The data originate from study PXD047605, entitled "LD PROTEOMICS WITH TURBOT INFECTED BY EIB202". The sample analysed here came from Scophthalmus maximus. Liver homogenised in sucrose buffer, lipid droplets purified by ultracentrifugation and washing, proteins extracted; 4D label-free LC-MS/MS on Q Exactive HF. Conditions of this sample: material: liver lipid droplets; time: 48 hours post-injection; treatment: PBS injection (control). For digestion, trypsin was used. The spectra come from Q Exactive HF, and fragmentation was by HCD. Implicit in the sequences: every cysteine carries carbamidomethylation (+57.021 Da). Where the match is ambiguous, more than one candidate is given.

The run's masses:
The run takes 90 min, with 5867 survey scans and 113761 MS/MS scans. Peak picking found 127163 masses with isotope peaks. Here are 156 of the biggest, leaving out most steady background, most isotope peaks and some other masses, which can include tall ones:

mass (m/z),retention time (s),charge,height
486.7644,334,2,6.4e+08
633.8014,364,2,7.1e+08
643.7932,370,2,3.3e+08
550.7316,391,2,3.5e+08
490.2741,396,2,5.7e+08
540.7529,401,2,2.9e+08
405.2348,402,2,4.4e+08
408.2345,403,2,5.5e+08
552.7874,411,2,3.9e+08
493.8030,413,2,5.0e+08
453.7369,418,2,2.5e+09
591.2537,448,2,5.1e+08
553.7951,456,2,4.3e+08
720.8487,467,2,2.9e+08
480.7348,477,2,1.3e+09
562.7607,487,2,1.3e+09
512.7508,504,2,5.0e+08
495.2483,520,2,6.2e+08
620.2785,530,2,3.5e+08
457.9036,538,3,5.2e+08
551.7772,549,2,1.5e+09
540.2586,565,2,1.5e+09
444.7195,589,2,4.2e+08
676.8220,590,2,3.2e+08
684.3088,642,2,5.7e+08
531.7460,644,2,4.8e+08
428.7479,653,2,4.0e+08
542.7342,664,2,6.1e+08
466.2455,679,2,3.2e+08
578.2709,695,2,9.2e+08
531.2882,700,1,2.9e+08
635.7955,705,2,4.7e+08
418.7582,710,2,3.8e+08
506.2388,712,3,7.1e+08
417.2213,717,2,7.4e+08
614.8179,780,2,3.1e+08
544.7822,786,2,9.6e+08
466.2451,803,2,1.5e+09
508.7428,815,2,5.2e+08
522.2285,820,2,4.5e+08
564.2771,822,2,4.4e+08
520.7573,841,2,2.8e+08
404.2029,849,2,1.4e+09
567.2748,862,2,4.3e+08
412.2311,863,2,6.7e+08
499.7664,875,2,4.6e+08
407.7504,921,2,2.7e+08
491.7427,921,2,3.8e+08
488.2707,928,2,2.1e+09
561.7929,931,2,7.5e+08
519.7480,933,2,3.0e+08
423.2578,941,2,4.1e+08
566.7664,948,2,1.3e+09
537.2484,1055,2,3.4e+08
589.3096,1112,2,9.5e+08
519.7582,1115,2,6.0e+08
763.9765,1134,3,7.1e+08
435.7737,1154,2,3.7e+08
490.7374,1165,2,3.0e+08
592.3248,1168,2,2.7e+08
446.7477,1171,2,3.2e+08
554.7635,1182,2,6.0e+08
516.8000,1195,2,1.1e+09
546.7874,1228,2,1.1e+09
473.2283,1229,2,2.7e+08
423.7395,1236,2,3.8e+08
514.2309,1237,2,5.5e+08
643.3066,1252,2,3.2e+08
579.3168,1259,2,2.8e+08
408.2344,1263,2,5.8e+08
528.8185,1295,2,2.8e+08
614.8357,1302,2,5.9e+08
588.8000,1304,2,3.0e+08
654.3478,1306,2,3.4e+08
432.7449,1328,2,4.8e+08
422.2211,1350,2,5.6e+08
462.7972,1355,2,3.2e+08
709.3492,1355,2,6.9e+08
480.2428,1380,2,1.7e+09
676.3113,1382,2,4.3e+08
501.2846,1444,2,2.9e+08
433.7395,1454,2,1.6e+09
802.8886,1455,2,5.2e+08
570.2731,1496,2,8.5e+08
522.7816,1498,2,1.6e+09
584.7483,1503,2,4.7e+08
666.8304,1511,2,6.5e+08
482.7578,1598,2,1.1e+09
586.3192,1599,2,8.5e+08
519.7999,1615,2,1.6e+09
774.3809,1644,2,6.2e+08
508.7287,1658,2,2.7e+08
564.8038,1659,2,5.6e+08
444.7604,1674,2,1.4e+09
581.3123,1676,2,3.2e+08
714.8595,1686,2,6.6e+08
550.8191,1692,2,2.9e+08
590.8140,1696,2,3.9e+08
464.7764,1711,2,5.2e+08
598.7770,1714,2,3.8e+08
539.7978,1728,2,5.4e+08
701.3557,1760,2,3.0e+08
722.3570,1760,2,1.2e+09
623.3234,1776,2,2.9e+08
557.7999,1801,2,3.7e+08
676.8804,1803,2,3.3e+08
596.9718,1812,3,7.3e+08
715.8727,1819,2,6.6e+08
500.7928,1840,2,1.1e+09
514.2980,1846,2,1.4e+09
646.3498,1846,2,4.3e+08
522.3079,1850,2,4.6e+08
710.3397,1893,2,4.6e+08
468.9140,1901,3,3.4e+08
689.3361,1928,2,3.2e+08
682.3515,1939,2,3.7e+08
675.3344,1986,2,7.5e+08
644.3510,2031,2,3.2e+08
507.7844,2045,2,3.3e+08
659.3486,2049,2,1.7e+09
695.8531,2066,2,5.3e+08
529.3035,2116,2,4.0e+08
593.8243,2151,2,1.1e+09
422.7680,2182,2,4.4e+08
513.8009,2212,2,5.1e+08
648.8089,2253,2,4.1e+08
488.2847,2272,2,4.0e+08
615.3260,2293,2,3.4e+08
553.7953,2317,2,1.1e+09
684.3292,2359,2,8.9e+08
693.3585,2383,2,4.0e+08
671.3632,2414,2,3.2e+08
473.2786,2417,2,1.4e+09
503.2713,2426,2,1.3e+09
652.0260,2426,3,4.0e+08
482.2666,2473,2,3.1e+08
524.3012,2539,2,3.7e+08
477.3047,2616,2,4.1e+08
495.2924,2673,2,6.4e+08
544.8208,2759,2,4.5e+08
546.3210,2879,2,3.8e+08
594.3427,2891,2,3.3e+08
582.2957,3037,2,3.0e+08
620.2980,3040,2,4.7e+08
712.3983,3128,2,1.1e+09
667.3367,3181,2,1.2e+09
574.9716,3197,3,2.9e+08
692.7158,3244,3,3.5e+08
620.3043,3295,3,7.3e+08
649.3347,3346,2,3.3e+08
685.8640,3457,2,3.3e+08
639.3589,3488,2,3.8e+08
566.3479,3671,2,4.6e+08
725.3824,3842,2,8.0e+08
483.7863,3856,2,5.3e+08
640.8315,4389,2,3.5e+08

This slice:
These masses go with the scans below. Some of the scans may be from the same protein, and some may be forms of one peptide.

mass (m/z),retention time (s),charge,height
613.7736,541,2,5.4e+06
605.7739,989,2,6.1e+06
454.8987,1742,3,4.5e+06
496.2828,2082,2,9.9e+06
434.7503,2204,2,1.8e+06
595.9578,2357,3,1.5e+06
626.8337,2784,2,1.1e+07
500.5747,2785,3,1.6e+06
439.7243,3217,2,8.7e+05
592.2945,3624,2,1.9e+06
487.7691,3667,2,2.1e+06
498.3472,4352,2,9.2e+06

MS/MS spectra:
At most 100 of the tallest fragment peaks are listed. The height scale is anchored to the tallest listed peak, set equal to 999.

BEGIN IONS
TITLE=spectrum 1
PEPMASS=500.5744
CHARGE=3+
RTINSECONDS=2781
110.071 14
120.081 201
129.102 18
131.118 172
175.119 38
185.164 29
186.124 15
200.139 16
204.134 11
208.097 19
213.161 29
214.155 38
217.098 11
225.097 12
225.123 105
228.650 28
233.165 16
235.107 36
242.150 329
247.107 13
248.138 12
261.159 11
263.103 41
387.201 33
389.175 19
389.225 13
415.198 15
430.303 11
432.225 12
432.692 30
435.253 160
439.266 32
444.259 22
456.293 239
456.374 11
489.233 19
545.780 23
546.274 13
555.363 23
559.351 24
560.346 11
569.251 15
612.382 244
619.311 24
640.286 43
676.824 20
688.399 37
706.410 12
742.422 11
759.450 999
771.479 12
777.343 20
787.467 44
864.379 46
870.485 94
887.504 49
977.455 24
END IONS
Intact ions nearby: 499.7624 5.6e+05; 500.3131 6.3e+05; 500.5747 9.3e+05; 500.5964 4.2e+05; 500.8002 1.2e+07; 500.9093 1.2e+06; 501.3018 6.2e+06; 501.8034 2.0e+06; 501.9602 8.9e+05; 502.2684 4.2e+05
Putative peptide: FDFLLSHAAYCR
Estimated confidence: 0.99
From: UDP-glucose ceramide glucosyltransferase-like 1 (uggt1, A0A8D3E7J9)
Annotation: 110.071: imm H, 120.081: imm F, 175.119: y1, 235.107: a2, 263.103: b2, 389.175: y6++, 432.692: y7++, 489.233: y8++, 545.780: y9++, 569.251: y4, 619.311: y10++, 640.286: y5, 676.824: y11++, 777.343: y6, 864.379: y7, 977.455: y8
Likely co-fragmented peptide: IQFGVPLAR, 2+, precursor 500.80. Ions: 242.150: b2, 456.293: y4, 555.363: y5, 612.382: y6, 759.450: y7, 887.504: y8

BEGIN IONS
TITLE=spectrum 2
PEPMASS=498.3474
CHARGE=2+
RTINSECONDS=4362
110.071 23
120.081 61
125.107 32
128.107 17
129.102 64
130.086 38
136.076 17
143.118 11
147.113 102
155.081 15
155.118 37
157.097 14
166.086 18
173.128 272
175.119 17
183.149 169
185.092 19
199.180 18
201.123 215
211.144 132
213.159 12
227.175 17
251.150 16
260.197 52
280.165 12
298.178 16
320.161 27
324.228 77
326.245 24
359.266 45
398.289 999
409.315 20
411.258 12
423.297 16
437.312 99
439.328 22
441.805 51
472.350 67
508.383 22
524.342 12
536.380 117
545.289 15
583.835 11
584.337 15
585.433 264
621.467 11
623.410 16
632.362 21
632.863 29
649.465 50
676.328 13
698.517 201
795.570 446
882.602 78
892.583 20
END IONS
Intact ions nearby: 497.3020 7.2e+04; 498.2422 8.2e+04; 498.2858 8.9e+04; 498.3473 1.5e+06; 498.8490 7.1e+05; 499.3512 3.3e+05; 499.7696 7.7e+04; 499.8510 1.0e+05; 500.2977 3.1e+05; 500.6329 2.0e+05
Putative peptide: LSPLLLVLK
Estimated confidence: 0.99
From: UDP-glucose ceramide glucosyltransferase-like 1 (uggt1, A0A8D3E7J9)
Annotation: 129.102: y1-H2O, 130.086: y1-NH3, 147.113: y1, 157.097: SP-CO internal, 173.128: a2, 183.149: PL-CO internal, 185.092: SP internal, 199.180: LL-CO internal, 201.123: b2, 211.144: PL internal, 213.159: LV internal, 227.175: LL internal, 260.197: y2, 280.165: b3-H2O, 298.178: b3, 324.228: PLL internal, 326.245: LLV internal, 359.266: y3, 398.289: y7++, 411.258: b4, 437.312: PLLL internal, 439.328: LLLV internal, 441.805: y8++, 472.350: y4, 524.342: b5, 536.380: PLLLV internal, 585.433: y5, 649.465: PLLLVL internal, 698.517: y6, 795.570: y7, 882.602: y8

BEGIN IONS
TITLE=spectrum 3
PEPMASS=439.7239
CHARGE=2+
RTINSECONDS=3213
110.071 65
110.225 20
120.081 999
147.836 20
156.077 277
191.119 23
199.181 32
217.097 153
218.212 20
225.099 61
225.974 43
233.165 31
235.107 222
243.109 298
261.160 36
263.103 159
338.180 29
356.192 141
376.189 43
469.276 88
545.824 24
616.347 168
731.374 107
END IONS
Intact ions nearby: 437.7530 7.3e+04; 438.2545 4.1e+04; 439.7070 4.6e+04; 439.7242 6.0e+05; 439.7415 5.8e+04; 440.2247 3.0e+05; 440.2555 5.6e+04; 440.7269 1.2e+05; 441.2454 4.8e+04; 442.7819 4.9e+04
Compared with scan 1, this peptide measures about 621.27 Da lighter. The peaks in common include that scan's b2. Moved by the same mass: scan 1's y6 to 156.077 (y1 here), y7 to 243.109 (y2 here), y8 to 356.192 (y3 here).
Putative peptide: FDFLLSH
Estimated confidence: 0.99
From: UDP-glucose ceramide glucosyltransferase-like 1 (uggt1, A0A8D3E7J9)
Annotation: 110.071: imm H, 120.081: imm F, 156.077: y1, 225.099: y2-H2O, 233.165: FL-CO internal, 235.107: a2, 243.109: y2, 261.160: FL internal, 263.103: b2, 338.180: y3-H2O, 356.192: y3, 376.189: DFL internal, 469.276: y4, 616.347: y5, 731.374: y6

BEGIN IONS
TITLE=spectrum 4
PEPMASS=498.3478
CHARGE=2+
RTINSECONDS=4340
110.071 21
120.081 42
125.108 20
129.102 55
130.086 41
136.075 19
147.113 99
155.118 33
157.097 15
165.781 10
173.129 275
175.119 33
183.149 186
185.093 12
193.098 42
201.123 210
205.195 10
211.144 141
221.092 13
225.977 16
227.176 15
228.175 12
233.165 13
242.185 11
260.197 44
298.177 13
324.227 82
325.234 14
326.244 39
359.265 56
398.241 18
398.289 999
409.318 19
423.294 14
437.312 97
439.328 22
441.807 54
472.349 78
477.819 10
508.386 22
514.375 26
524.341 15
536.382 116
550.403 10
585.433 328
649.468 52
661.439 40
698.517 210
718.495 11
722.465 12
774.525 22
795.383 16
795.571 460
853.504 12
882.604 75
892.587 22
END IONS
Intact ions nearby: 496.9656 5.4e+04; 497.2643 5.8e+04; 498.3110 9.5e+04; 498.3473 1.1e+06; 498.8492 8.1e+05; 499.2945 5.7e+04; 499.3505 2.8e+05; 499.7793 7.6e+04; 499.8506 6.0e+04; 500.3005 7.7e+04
Same precursor as scan 2 and at about the same time. The peaks in common include scan 2's y3, y4, y5, y6, y7, y7++, y8 and y8++.
Putative peptide: LSPLLLVLK
Estimated confidence: 0.99
From: UDP-glucose ceramide glucosyltransferase-like 1 (uggt1, A0A8D3E7J9)
Annotation: 129.102: y1-H2O, 130.086: y1-NH3, 147.113: y1, 157.097: SP-CO internal, 173.129: a2, 183.149: PL-CO internal, 185.093: SP internal, 201.123: b2, 211.144: PL internal, 227.176: LL internal, 242.185: y2-H2O, 260.197: y2, 298.177: b3, 324.227: PLL internal, 326.244: LLV internal, 359.265: y3, 398.289: y7++, 437.312: PLLL internal, 439.328: LLLV internal, 441.807: y8++, 472.349: y4, 524.341: b5, 536.382: PLLLV internal, 585.433: y5, 649.468: PLLLVL internal, 698.517: y6, 795.571: y7, 882.604: y8

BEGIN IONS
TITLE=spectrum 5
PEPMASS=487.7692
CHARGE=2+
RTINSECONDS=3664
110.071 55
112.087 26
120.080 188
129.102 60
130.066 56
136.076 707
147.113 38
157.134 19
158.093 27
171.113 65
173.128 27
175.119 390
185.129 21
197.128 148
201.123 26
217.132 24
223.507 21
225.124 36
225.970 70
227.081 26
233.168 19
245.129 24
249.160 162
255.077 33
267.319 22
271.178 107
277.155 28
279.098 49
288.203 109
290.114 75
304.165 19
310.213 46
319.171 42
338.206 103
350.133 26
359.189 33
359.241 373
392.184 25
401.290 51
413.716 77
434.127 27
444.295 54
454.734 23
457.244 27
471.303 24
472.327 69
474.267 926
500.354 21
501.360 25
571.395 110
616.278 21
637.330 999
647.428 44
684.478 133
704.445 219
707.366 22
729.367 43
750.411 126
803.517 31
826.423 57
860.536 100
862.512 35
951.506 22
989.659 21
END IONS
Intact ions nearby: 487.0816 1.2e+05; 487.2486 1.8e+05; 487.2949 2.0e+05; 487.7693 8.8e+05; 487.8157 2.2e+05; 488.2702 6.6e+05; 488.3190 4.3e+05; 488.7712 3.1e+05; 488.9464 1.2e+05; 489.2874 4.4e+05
Putative peptide: [Gln->pyro-Glu]-QLLYDAIR
Estimated confidence: 0.99
From: UDP-glucose ceramide glucosyltransferase-like 1 (uggt1, A0A8D3E7J9)
Annotation: 112.087: imm R-NH3, 136.076: imm Y, 157.134: AI-CO internal, 158.093: y1-NH3, 175.119: y1, 185.129: AI internal, 197.128: a2, 225.124: b2, 249.160: LY-CO internal, 271.178: y2-NH3, 277.155: LY internal, 279.098: YD internal, 288.203: y2, 310.213: a3, 319.171: y5++, 338.206: b3, 350.133: YDA internal, 359.241: y3, 392.184: LYD internal, 457.244: y4-NH3, 474.267: y4, 637.330: y5, 750.411: y6
Likely co-fragmented peptide: LGVGFVLIR, 2+, precursor 487.31. Ions: 171.113: b2, 401.290: y3, 500.354: y4, 647.428: y5, 704.445: y6, 803.517: y7, 860.536: y8

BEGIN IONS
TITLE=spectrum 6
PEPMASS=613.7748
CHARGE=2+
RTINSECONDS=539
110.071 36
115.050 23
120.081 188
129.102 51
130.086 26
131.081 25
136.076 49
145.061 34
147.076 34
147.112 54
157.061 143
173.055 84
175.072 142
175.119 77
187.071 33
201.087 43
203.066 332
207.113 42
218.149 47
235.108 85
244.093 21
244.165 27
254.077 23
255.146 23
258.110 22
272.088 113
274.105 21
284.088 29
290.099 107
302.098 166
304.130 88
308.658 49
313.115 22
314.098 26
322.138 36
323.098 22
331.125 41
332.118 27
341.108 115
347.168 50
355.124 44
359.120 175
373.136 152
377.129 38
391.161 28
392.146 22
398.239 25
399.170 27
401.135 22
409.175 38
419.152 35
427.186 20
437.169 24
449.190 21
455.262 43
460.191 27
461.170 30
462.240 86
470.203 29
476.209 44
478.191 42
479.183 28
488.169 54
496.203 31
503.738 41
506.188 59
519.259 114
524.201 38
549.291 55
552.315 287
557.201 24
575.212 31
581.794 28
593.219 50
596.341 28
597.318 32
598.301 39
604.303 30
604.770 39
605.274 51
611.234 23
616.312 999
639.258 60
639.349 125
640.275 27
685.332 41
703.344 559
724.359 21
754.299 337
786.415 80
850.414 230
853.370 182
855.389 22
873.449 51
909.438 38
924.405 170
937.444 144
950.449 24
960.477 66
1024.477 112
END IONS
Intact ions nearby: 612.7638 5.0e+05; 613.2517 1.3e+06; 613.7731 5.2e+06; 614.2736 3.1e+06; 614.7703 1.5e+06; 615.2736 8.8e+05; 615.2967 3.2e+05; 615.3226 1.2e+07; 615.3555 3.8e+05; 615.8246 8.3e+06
Putative peptide: SDSSFSPGPM[Oxidation]AK
Estimated confidence: 0.99
From: UDP-glucose ceramide glucosyltransferase-like 1 (uggt1, A0A8D3E7J9)
Annotation: 120.081: imm F, 129.102: y1-H2O, 130.086: y1-NH3, 147.112: y1, 175.072: a2, 203.066: b2, 207.113: SF-CO internal, 218.149: y2, 235.108: SF internal, 272.088: b3-H2O, 290.099: b3, 304.130: SSF-H2O internal, 308.658: y6++, 322.138: SSF internal, 359.120: b4-H2O, 377.129: b4, 398.239: y4-CH4SO, 399.170: PGPM[Oxidation] internal, 409.175: SSFS internal, 437.169: DSSF internal, 455.262: y5-CH4SO, 462.240: y4, 470.203: PGPM[Oxidation]A internal, 496.203: a5, 503.738: y10-H2O++, 506.188: b5-H2O, 519.259: y5, 524.201: b5, 552.315: y6-CH4SO, 593.219: b6-H2O, 604.770: p-H2O++, 605.274: p-H2O++ 13C, 611.234: b6, 616.312: y6, 639.349: y7-CH4SO, 685.332: y7-H2O, 703.344: y7, 786.415: y8-CH4SO, 850.414: y8, 873.449: y9-CH4SO, 937.444: y9, 960.477: y10-CH4SO, 1024.477: y10

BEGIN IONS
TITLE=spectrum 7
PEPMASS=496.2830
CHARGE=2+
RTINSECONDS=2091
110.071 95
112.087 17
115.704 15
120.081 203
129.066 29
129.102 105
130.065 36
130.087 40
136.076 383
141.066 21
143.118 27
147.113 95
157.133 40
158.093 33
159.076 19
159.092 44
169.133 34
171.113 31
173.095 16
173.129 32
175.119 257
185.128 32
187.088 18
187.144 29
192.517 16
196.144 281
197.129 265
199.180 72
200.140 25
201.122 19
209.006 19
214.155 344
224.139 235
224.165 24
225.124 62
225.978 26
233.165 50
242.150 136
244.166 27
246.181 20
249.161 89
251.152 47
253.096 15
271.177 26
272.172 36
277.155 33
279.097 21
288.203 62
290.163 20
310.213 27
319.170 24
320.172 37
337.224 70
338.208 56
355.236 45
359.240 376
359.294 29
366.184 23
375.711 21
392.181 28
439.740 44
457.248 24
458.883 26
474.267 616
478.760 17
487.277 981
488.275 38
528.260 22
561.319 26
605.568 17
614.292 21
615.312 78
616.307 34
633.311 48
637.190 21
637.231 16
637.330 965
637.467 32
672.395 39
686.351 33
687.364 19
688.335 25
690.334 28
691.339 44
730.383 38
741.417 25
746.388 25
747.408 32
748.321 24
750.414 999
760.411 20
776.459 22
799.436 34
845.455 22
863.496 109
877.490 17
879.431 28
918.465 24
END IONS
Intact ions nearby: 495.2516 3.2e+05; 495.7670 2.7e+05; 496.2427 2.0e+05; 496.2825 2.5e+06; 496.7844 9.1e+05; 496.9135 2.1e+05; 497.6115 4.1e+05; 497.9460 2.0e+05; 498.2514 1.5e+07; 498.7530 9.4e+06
Against scan 5, the neutral mass is about 17.03 Da heavier. Recurring here: that scan's y1, y2, y3, y4, y5, y5++ and y6. Shifted by that mass: scan 5's b2 to 242.150, b3 to 355.236.
Putative peptide: QLLYDAIR
Estimated confidence: 0.99
From: UDP-glucose ceramide glucosyltransferase-like 1 (uggt1, A0A8D3E7J9)
Annotation: 112.087: imm R-NH3, 136.076: imm Y, 157.133: AI-CO internal, 158.093: y1-NH3, 175.119: y1, 185.128: AI internal, 214.155: a2, 224.139: b2-H2O, 225.124: b2-NH3, 242.150: b2, 249.161: LY-CO internal, 271.177: y2-NH3, 277.155: LY internal, 279.097: YD internal, 288.203: y2, 319.170: y5++, 337.224: b3-H2O, 338.208: b3-NH3, 355.236: b3, 359.240: y3, 375.711: y6++, 392.181: LYD internal, 474.267: y4, 487.277: p-H2O++, 615.312: b5-H2O, 637.330: y5, 686.351: b6-H2O, 750.414: y6, 799.436: b7-H2O, 863.496: y7

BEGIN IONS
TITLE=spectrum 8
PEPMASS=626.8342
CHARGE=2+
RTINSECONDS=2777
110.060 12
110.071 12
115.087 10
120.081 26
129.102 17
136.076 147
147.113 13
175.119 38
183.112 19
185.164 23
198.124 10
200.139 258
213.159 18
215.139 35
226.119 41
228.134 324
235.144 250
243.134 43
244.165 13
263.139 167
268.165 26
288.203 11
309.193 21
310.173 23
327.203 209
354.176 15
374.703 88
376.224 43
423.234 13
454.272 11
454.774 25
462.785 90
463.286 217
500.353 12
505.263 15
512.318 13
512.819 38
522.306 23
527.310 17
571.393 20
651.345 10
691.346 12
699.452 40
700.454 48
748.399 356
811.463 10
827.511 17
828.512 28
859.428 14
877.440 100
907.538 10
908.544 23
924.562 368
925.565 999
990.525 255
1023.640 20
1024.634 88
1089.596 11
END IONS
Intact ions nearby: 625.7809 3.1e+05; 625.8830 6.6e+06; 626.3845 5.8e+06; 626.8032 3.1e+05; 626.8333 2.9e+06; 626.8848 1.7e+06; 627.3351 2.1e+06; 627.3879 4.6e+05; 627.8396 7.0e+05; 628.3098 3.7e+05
Putative peptide: YVLEPEVTFR
Estimated confidence: 0.99
From: UDP-glucose ceramide glucosyltransferase-like 1 (uggt1, A0A8D3E7J9)
Annotation: 120.081: imm F, 136.076: imm Y, 175.119: y1, 235.144: a2, 263.139: b2, 374.703: y6++, 376.224: b3, 423.234: y3, 505.263: b4, 522.306: y4, 651.345: y5, 748.399: y6, 859.428: y7-H2O, 877.440: y7, 990.525: y8, 1089.596: y9
Likely co-fragmented peptide: NLVPQQALVLR, 2+, precursor 625.88. Ions: 228.134: b2, 288.203: y2, 327.203: b3, 500.353: y4, 571.393: y5, 699.452: y6, 827.511: y7, 924.562: y8

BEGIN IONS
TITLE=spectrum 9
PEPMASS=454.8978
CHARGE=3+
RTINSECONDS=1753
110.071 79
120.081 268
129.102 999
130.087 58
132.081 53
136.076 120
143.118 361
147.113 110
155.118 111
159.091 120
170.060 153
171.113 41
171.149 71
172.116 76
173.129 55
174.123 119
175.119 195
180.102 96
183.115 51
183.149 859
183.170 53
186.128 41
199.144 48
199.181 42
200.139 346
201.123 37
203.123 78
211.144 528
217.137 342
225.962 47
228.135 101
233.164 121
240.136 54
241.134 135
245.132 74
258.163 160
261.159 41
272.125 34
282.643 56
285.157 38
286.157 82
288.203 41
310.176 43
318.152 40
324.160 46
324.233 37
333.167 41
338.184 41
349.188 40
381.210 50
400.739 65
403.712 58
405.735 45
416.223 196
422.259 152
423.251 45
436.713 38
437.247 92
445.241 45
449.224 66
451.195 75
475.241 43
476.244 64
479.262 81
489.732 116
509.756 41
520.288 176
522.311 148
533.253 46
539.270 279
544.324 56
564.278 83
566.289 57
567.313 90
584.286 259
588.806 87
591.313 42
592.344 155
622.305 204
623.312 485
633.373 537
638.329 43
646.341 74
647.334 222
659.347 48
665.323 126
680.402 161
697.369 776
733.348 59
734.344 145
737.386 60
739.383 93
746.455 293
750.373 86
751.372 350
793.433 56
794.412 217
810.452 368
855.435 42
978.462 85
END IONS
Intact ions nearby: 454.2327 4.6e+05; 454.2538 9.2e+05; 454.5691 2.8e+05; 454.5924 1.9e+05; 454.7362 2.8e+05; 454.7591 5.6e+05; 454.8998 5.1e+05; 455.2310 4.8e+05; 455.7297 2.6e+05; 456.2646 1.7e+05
Putative peptide: WVVGDFDKPSGR
Estimated confidence: 0.90
From: UDP-glucose ceramide glucosyltransferase-like 1 (uggt1, A0A8D3E7J9)
Annotation: 120.081: imm F, 159.091: imm W, 175.119: y1, 258.163: a2, 286.157: b2, 403.712: y7++, 416.223: y4, 449.224: p-NH3+++, 489.732: y9++, 539.270: y10++, 544.324: y5, 588.806: y11++, 659.347: y6, 978.462: y9

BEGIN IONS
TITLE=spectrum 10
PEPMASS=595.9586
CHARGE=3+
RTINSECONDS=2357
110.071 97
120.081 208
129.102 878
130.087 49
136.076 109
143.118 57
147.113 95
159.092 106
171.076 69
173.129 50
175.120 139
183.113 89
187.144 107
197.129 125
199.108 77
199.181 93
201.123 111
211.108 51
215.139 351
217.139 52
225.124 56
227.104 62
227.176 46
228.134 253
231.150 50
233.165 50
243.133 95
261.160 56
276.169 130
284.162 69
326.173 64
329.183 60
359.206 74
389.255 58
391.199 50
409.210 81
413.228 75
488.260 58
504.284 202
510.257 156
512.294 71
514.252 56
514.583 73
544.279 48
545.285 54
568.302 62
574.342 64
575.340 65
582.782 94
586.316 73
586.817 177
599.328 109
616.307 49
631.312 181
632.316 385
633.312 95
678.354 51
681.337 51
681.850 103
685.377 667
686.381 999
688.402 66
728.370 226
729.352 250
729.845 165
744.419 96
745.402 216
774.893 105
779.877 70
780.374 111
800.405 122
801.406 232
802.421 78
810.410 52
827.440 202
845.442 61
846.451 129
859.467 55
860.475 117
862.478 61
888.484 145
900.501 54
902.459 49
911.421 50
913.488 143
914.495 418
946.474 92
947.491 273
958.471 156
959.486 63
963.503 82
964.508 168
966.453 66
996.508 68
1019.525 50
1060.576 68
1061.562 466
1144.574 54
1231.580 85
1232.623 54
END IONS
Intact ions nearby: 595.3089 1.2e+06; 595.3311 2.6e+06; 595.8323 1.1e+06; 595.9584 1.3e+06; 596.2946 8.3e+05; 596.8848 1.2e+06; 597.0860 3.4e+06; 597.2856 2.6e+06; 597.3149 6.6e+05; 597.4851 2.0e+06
Putative peptide: LNTPESWMVESVHTR
Estimated confidence: 0.99
From: UDP-glucose ceramide glucosyltransferase-like 1 (uggt1, A0A8D3E7J9)
Annotation: 110.071: imm H, 159.092: imm W, 175.120: y1, 211.108: b2-NH3, 228.134: b2, 276.169: y2, 329.183: b3, 409.210: b4-NH3, 413.228: y3, 512.294: y4, 599.328: y5, 616.307: y10++, 728.370: y6, 729.352: y12++, 779.877: y13++, 780.374: y13++ 13C, 810.410: y7-NH3, 827.440: y7, 958.471: y8, 1144.574: y9, 1231.580: y10

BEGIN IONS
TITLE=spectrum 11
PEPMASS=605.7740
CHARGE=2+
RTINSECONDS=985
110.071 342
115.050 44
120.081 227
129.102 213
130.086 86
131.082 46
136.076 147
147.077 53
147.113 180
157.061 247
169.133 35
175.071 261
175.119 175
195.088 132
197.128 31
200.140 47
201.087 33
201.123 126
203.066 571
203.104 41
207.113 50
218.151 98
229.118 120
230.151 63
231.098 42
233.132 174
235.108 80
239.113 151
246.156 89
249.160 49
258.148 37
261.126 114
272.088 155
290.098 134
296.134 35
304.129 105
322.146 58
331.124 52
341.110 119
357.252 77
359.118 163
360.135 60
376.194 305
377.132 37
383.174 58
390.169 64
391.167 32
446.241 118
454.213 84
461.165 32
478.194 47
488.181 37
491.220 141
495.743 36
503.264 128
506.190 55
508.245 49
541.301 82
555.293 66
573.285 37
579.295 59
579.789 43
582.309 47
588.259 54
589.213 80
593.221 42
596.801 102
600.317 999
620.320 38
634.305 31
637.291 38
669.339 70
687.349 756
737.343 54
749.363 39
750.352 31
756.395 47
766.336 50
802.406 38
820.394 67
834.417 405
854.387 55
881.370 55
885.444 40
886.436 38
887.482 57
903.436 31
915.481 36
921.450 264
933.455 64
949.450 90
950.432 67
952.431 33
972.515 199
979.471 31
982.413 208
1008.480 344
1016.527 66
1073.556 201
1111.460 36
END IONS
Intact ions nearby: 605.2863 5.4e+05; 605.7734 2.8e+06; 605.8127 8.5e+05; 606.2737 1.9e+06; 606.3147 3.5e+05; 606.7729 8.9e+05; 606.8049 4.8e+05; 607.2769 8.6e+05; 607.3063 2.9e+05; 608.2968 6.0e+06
Against scan 6, the neutral mass is about 16.00 Da lighter. Shared peaks include that scan's b2, b3, b4, y1 and y2. Shifted by that mass: that scan's y4 to 446.241, y5 to 503.264, y6 to 600.317, y7 to 687.349, y8 to 834.417.
Putative peptide: SDSSFSPGPMAK
Estimated confidence: 0.99
From: UDP-glucose ceramide glucosyltransferase-like 1 (uggt1, A0A8D3E7J9)
Annotation: 120.081: imm F, 129.102: y1-H2O, 130.086: y1-NH3, 147.113: y1, 175.071: a2, 200.140: y2-H2O, 201.123: y2-NH3, 203.066: b2, 207.113: SF-CO internal, 218.151: y2, 235.108: SF internal, 272.088: b3-H2O, 290.098: b3, 359.118: b4-H2O, 377.132: b4, 383.174: PGPM internal, 446.241: y4, 454.213: PGPMA internal, 495.743: y10-H2O++, 503.264: y5, 506.190: b5-H2O, 593.221: b6-H2O, 600.317: y6, 669.339: y7-H2O, 687.349: y7, 834.417: y8, 903.436: y9-H2O, 921.450: y9, 1008.480: y10
Likely co-fragmented peptide: THGICVGEPLK, 2+, precursor 605.82. Ions: 239.113: b2, 296.134: b3, 357.252: y3, 854.387: b8, 972.515: y9

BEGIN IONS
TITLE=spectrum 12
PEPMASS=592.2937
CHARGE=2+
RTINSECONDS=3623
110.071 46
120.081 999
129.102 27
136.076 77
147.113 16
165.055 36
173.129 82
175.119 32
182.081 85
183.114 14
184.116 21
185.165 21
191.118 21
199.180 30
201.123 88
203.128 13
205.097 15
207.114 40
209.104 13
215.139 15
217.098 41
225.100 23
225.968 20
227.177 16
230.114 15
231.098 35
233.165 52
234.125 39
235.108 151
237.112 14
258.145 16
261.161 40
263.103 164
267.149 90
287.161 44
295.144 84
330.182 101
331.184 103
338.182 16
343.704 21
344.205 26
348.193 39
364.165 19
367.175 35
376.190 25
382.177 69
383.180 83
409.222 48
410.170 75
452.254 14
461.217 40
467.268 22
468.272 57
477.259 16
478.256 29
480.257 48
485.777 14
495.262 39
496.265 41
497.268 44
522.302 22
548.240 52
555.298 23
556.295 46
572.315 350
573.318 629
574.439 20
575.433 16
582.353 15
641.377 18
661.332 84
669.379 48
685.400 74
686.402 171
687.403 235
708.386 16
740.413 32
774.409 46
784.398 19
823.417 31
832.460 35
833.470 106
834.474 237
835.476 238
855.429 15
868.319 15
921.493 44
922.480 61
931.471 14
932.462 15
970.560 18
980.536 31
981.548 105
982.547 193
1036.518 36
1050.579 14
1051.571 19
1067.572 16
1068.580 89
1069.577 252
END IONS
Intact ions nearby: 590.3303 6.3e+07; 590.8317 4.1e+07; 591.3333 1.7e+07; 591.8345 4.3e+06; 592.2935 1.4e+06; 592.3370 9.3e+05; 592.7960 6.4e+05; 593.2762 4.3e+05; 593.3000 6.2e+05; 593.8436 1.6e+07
Relative to scan 3, this peptide measures about 305.14 Da heavier. Recurring here: that scan's b2. Moved by the same mass: that scan's y1 to 461.217 (y4 here), y2 to 548.240 (y5 here), y3 to 661.332 (y6 here), y4 to 774.409 (y7 here), y5 to 921.493 (y8 here).
Putative peptide: FDFLLSHAAY
Estimated confidence: 0.95
From: UDP-glucose ceramide glucosyltransferase-like 1 (uggt1, A0A8D3E7J9)
Annotation: 110.071: imm H, 120.081: imm F, 136.076: imm Y, 182.081: y1, 235.108: a2, 263.103: b2, 338.182: LSH internal, 367.175: SHAA internal, 376.190: DFL internal, 382.177: a3, 409.222: LSHA internal, 410.170: b3, 461.217: y4, 548.240: y5, 661.332: y6, 774.409: y7, 921.493: y8, 931.471: b8, 1036.518: y9

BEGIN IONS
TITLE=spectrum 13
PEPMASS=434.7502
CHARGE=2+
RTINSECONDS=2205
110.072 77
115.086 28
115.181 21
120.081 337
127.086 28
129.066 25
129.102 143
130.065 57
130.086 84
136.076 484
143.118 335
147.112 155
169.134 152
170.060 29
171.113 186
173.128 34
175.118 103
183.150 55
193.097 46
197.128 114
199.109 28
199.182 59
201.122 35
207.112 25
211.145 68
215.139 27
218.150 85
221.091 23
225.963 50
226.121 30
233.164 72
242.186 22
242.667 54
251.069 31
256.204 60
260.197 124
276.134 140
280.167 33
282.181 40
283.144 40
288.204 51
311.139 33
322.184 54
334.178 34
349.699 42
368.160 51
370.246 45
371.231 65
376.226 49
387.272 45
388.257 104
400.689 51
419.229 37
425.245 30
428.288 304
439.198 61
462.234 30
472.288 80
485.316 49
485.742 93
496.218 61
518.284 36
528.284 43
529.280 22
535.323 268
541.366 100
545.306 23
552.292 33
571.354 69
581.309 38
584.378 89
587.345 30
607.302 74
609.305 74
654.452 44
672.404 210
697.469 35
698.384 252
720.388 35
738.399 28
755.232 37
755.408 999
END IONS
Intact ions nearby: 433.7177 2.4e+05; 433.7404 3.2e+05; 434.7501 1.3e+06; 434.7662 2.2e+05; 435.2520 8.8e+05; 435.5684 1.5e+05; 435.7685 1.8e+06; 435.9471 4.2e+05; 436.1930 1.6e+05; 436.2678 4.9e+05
Putative peptide: LGYFQLK
Estimated confidence: 0.99
From: UDP-glucose ceramide glucosyltransferase-like 1 (uggt1, A0A8D3E7J9)
Annotation: 120.081: imm F, 129.102: y1-H2O, 130.086: y1-NH3, 136.076: imm Y, 143.118: a2, 147.112: y1, 171.113: b2, 193.097: GY-CO internal, 221.091: GY internal, 242.186: y2-H2O, 260.197: y2, 276.134: FQ internal, 283.144: YF-CO internal, 311.139: YF internal, 334.178: b3, 349.699: y5++, 368.160: GYF internal, 370.246: y3-H2O, 371.231: y3-NH3, 388.257: y3, 439.198: YFQ internal, 496.218: GYFQ internal, 535.323: y4, 581.309: a5, 609.305: b5, 698.384: y5, 755.408: y6

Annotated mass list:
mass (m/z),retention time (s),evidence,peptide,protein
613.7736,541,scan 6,SDSSFSPGPM[Oxidation]AK,uggt1
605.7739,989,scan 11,SDSSFSPGPMAK,uggt1
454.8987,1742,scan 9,WVVGDFDKPSGR,uggt1
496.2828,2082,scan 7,QLLYDAIR,uggt1
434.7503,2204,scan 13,LGYFQLK,uggt1
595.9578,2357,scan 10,LNTPESWMVESVHTR,uggt1
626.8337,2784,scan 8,YVLEPEVTFR,uggt1
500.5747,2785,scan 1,FDFLLSHAAYCR,uggt1
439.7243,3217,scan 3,FDFLLSH,uggt1
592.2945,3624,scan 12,FDFLLSHAAY,uggt1
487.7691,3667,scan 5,[Gln->pyro-Glu]-QLLYDAIR,uggt1
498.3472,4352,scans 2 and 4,LSPLLLVLK,uggt1

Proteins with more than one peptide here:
- Scans 1, 2, 3, 4, 5, 6, 7, 8, 9, 10, 11, 12 and 13: 10 peptides of UDP-glucose ceramide glucosyltransferase-like 1 (uggt1, A0A8D3E7J9). These scans cover residues 755-774, 861-872, 994-1002, 1030-1051, 1065-1079 and 1142-1148 of its 1538 residues.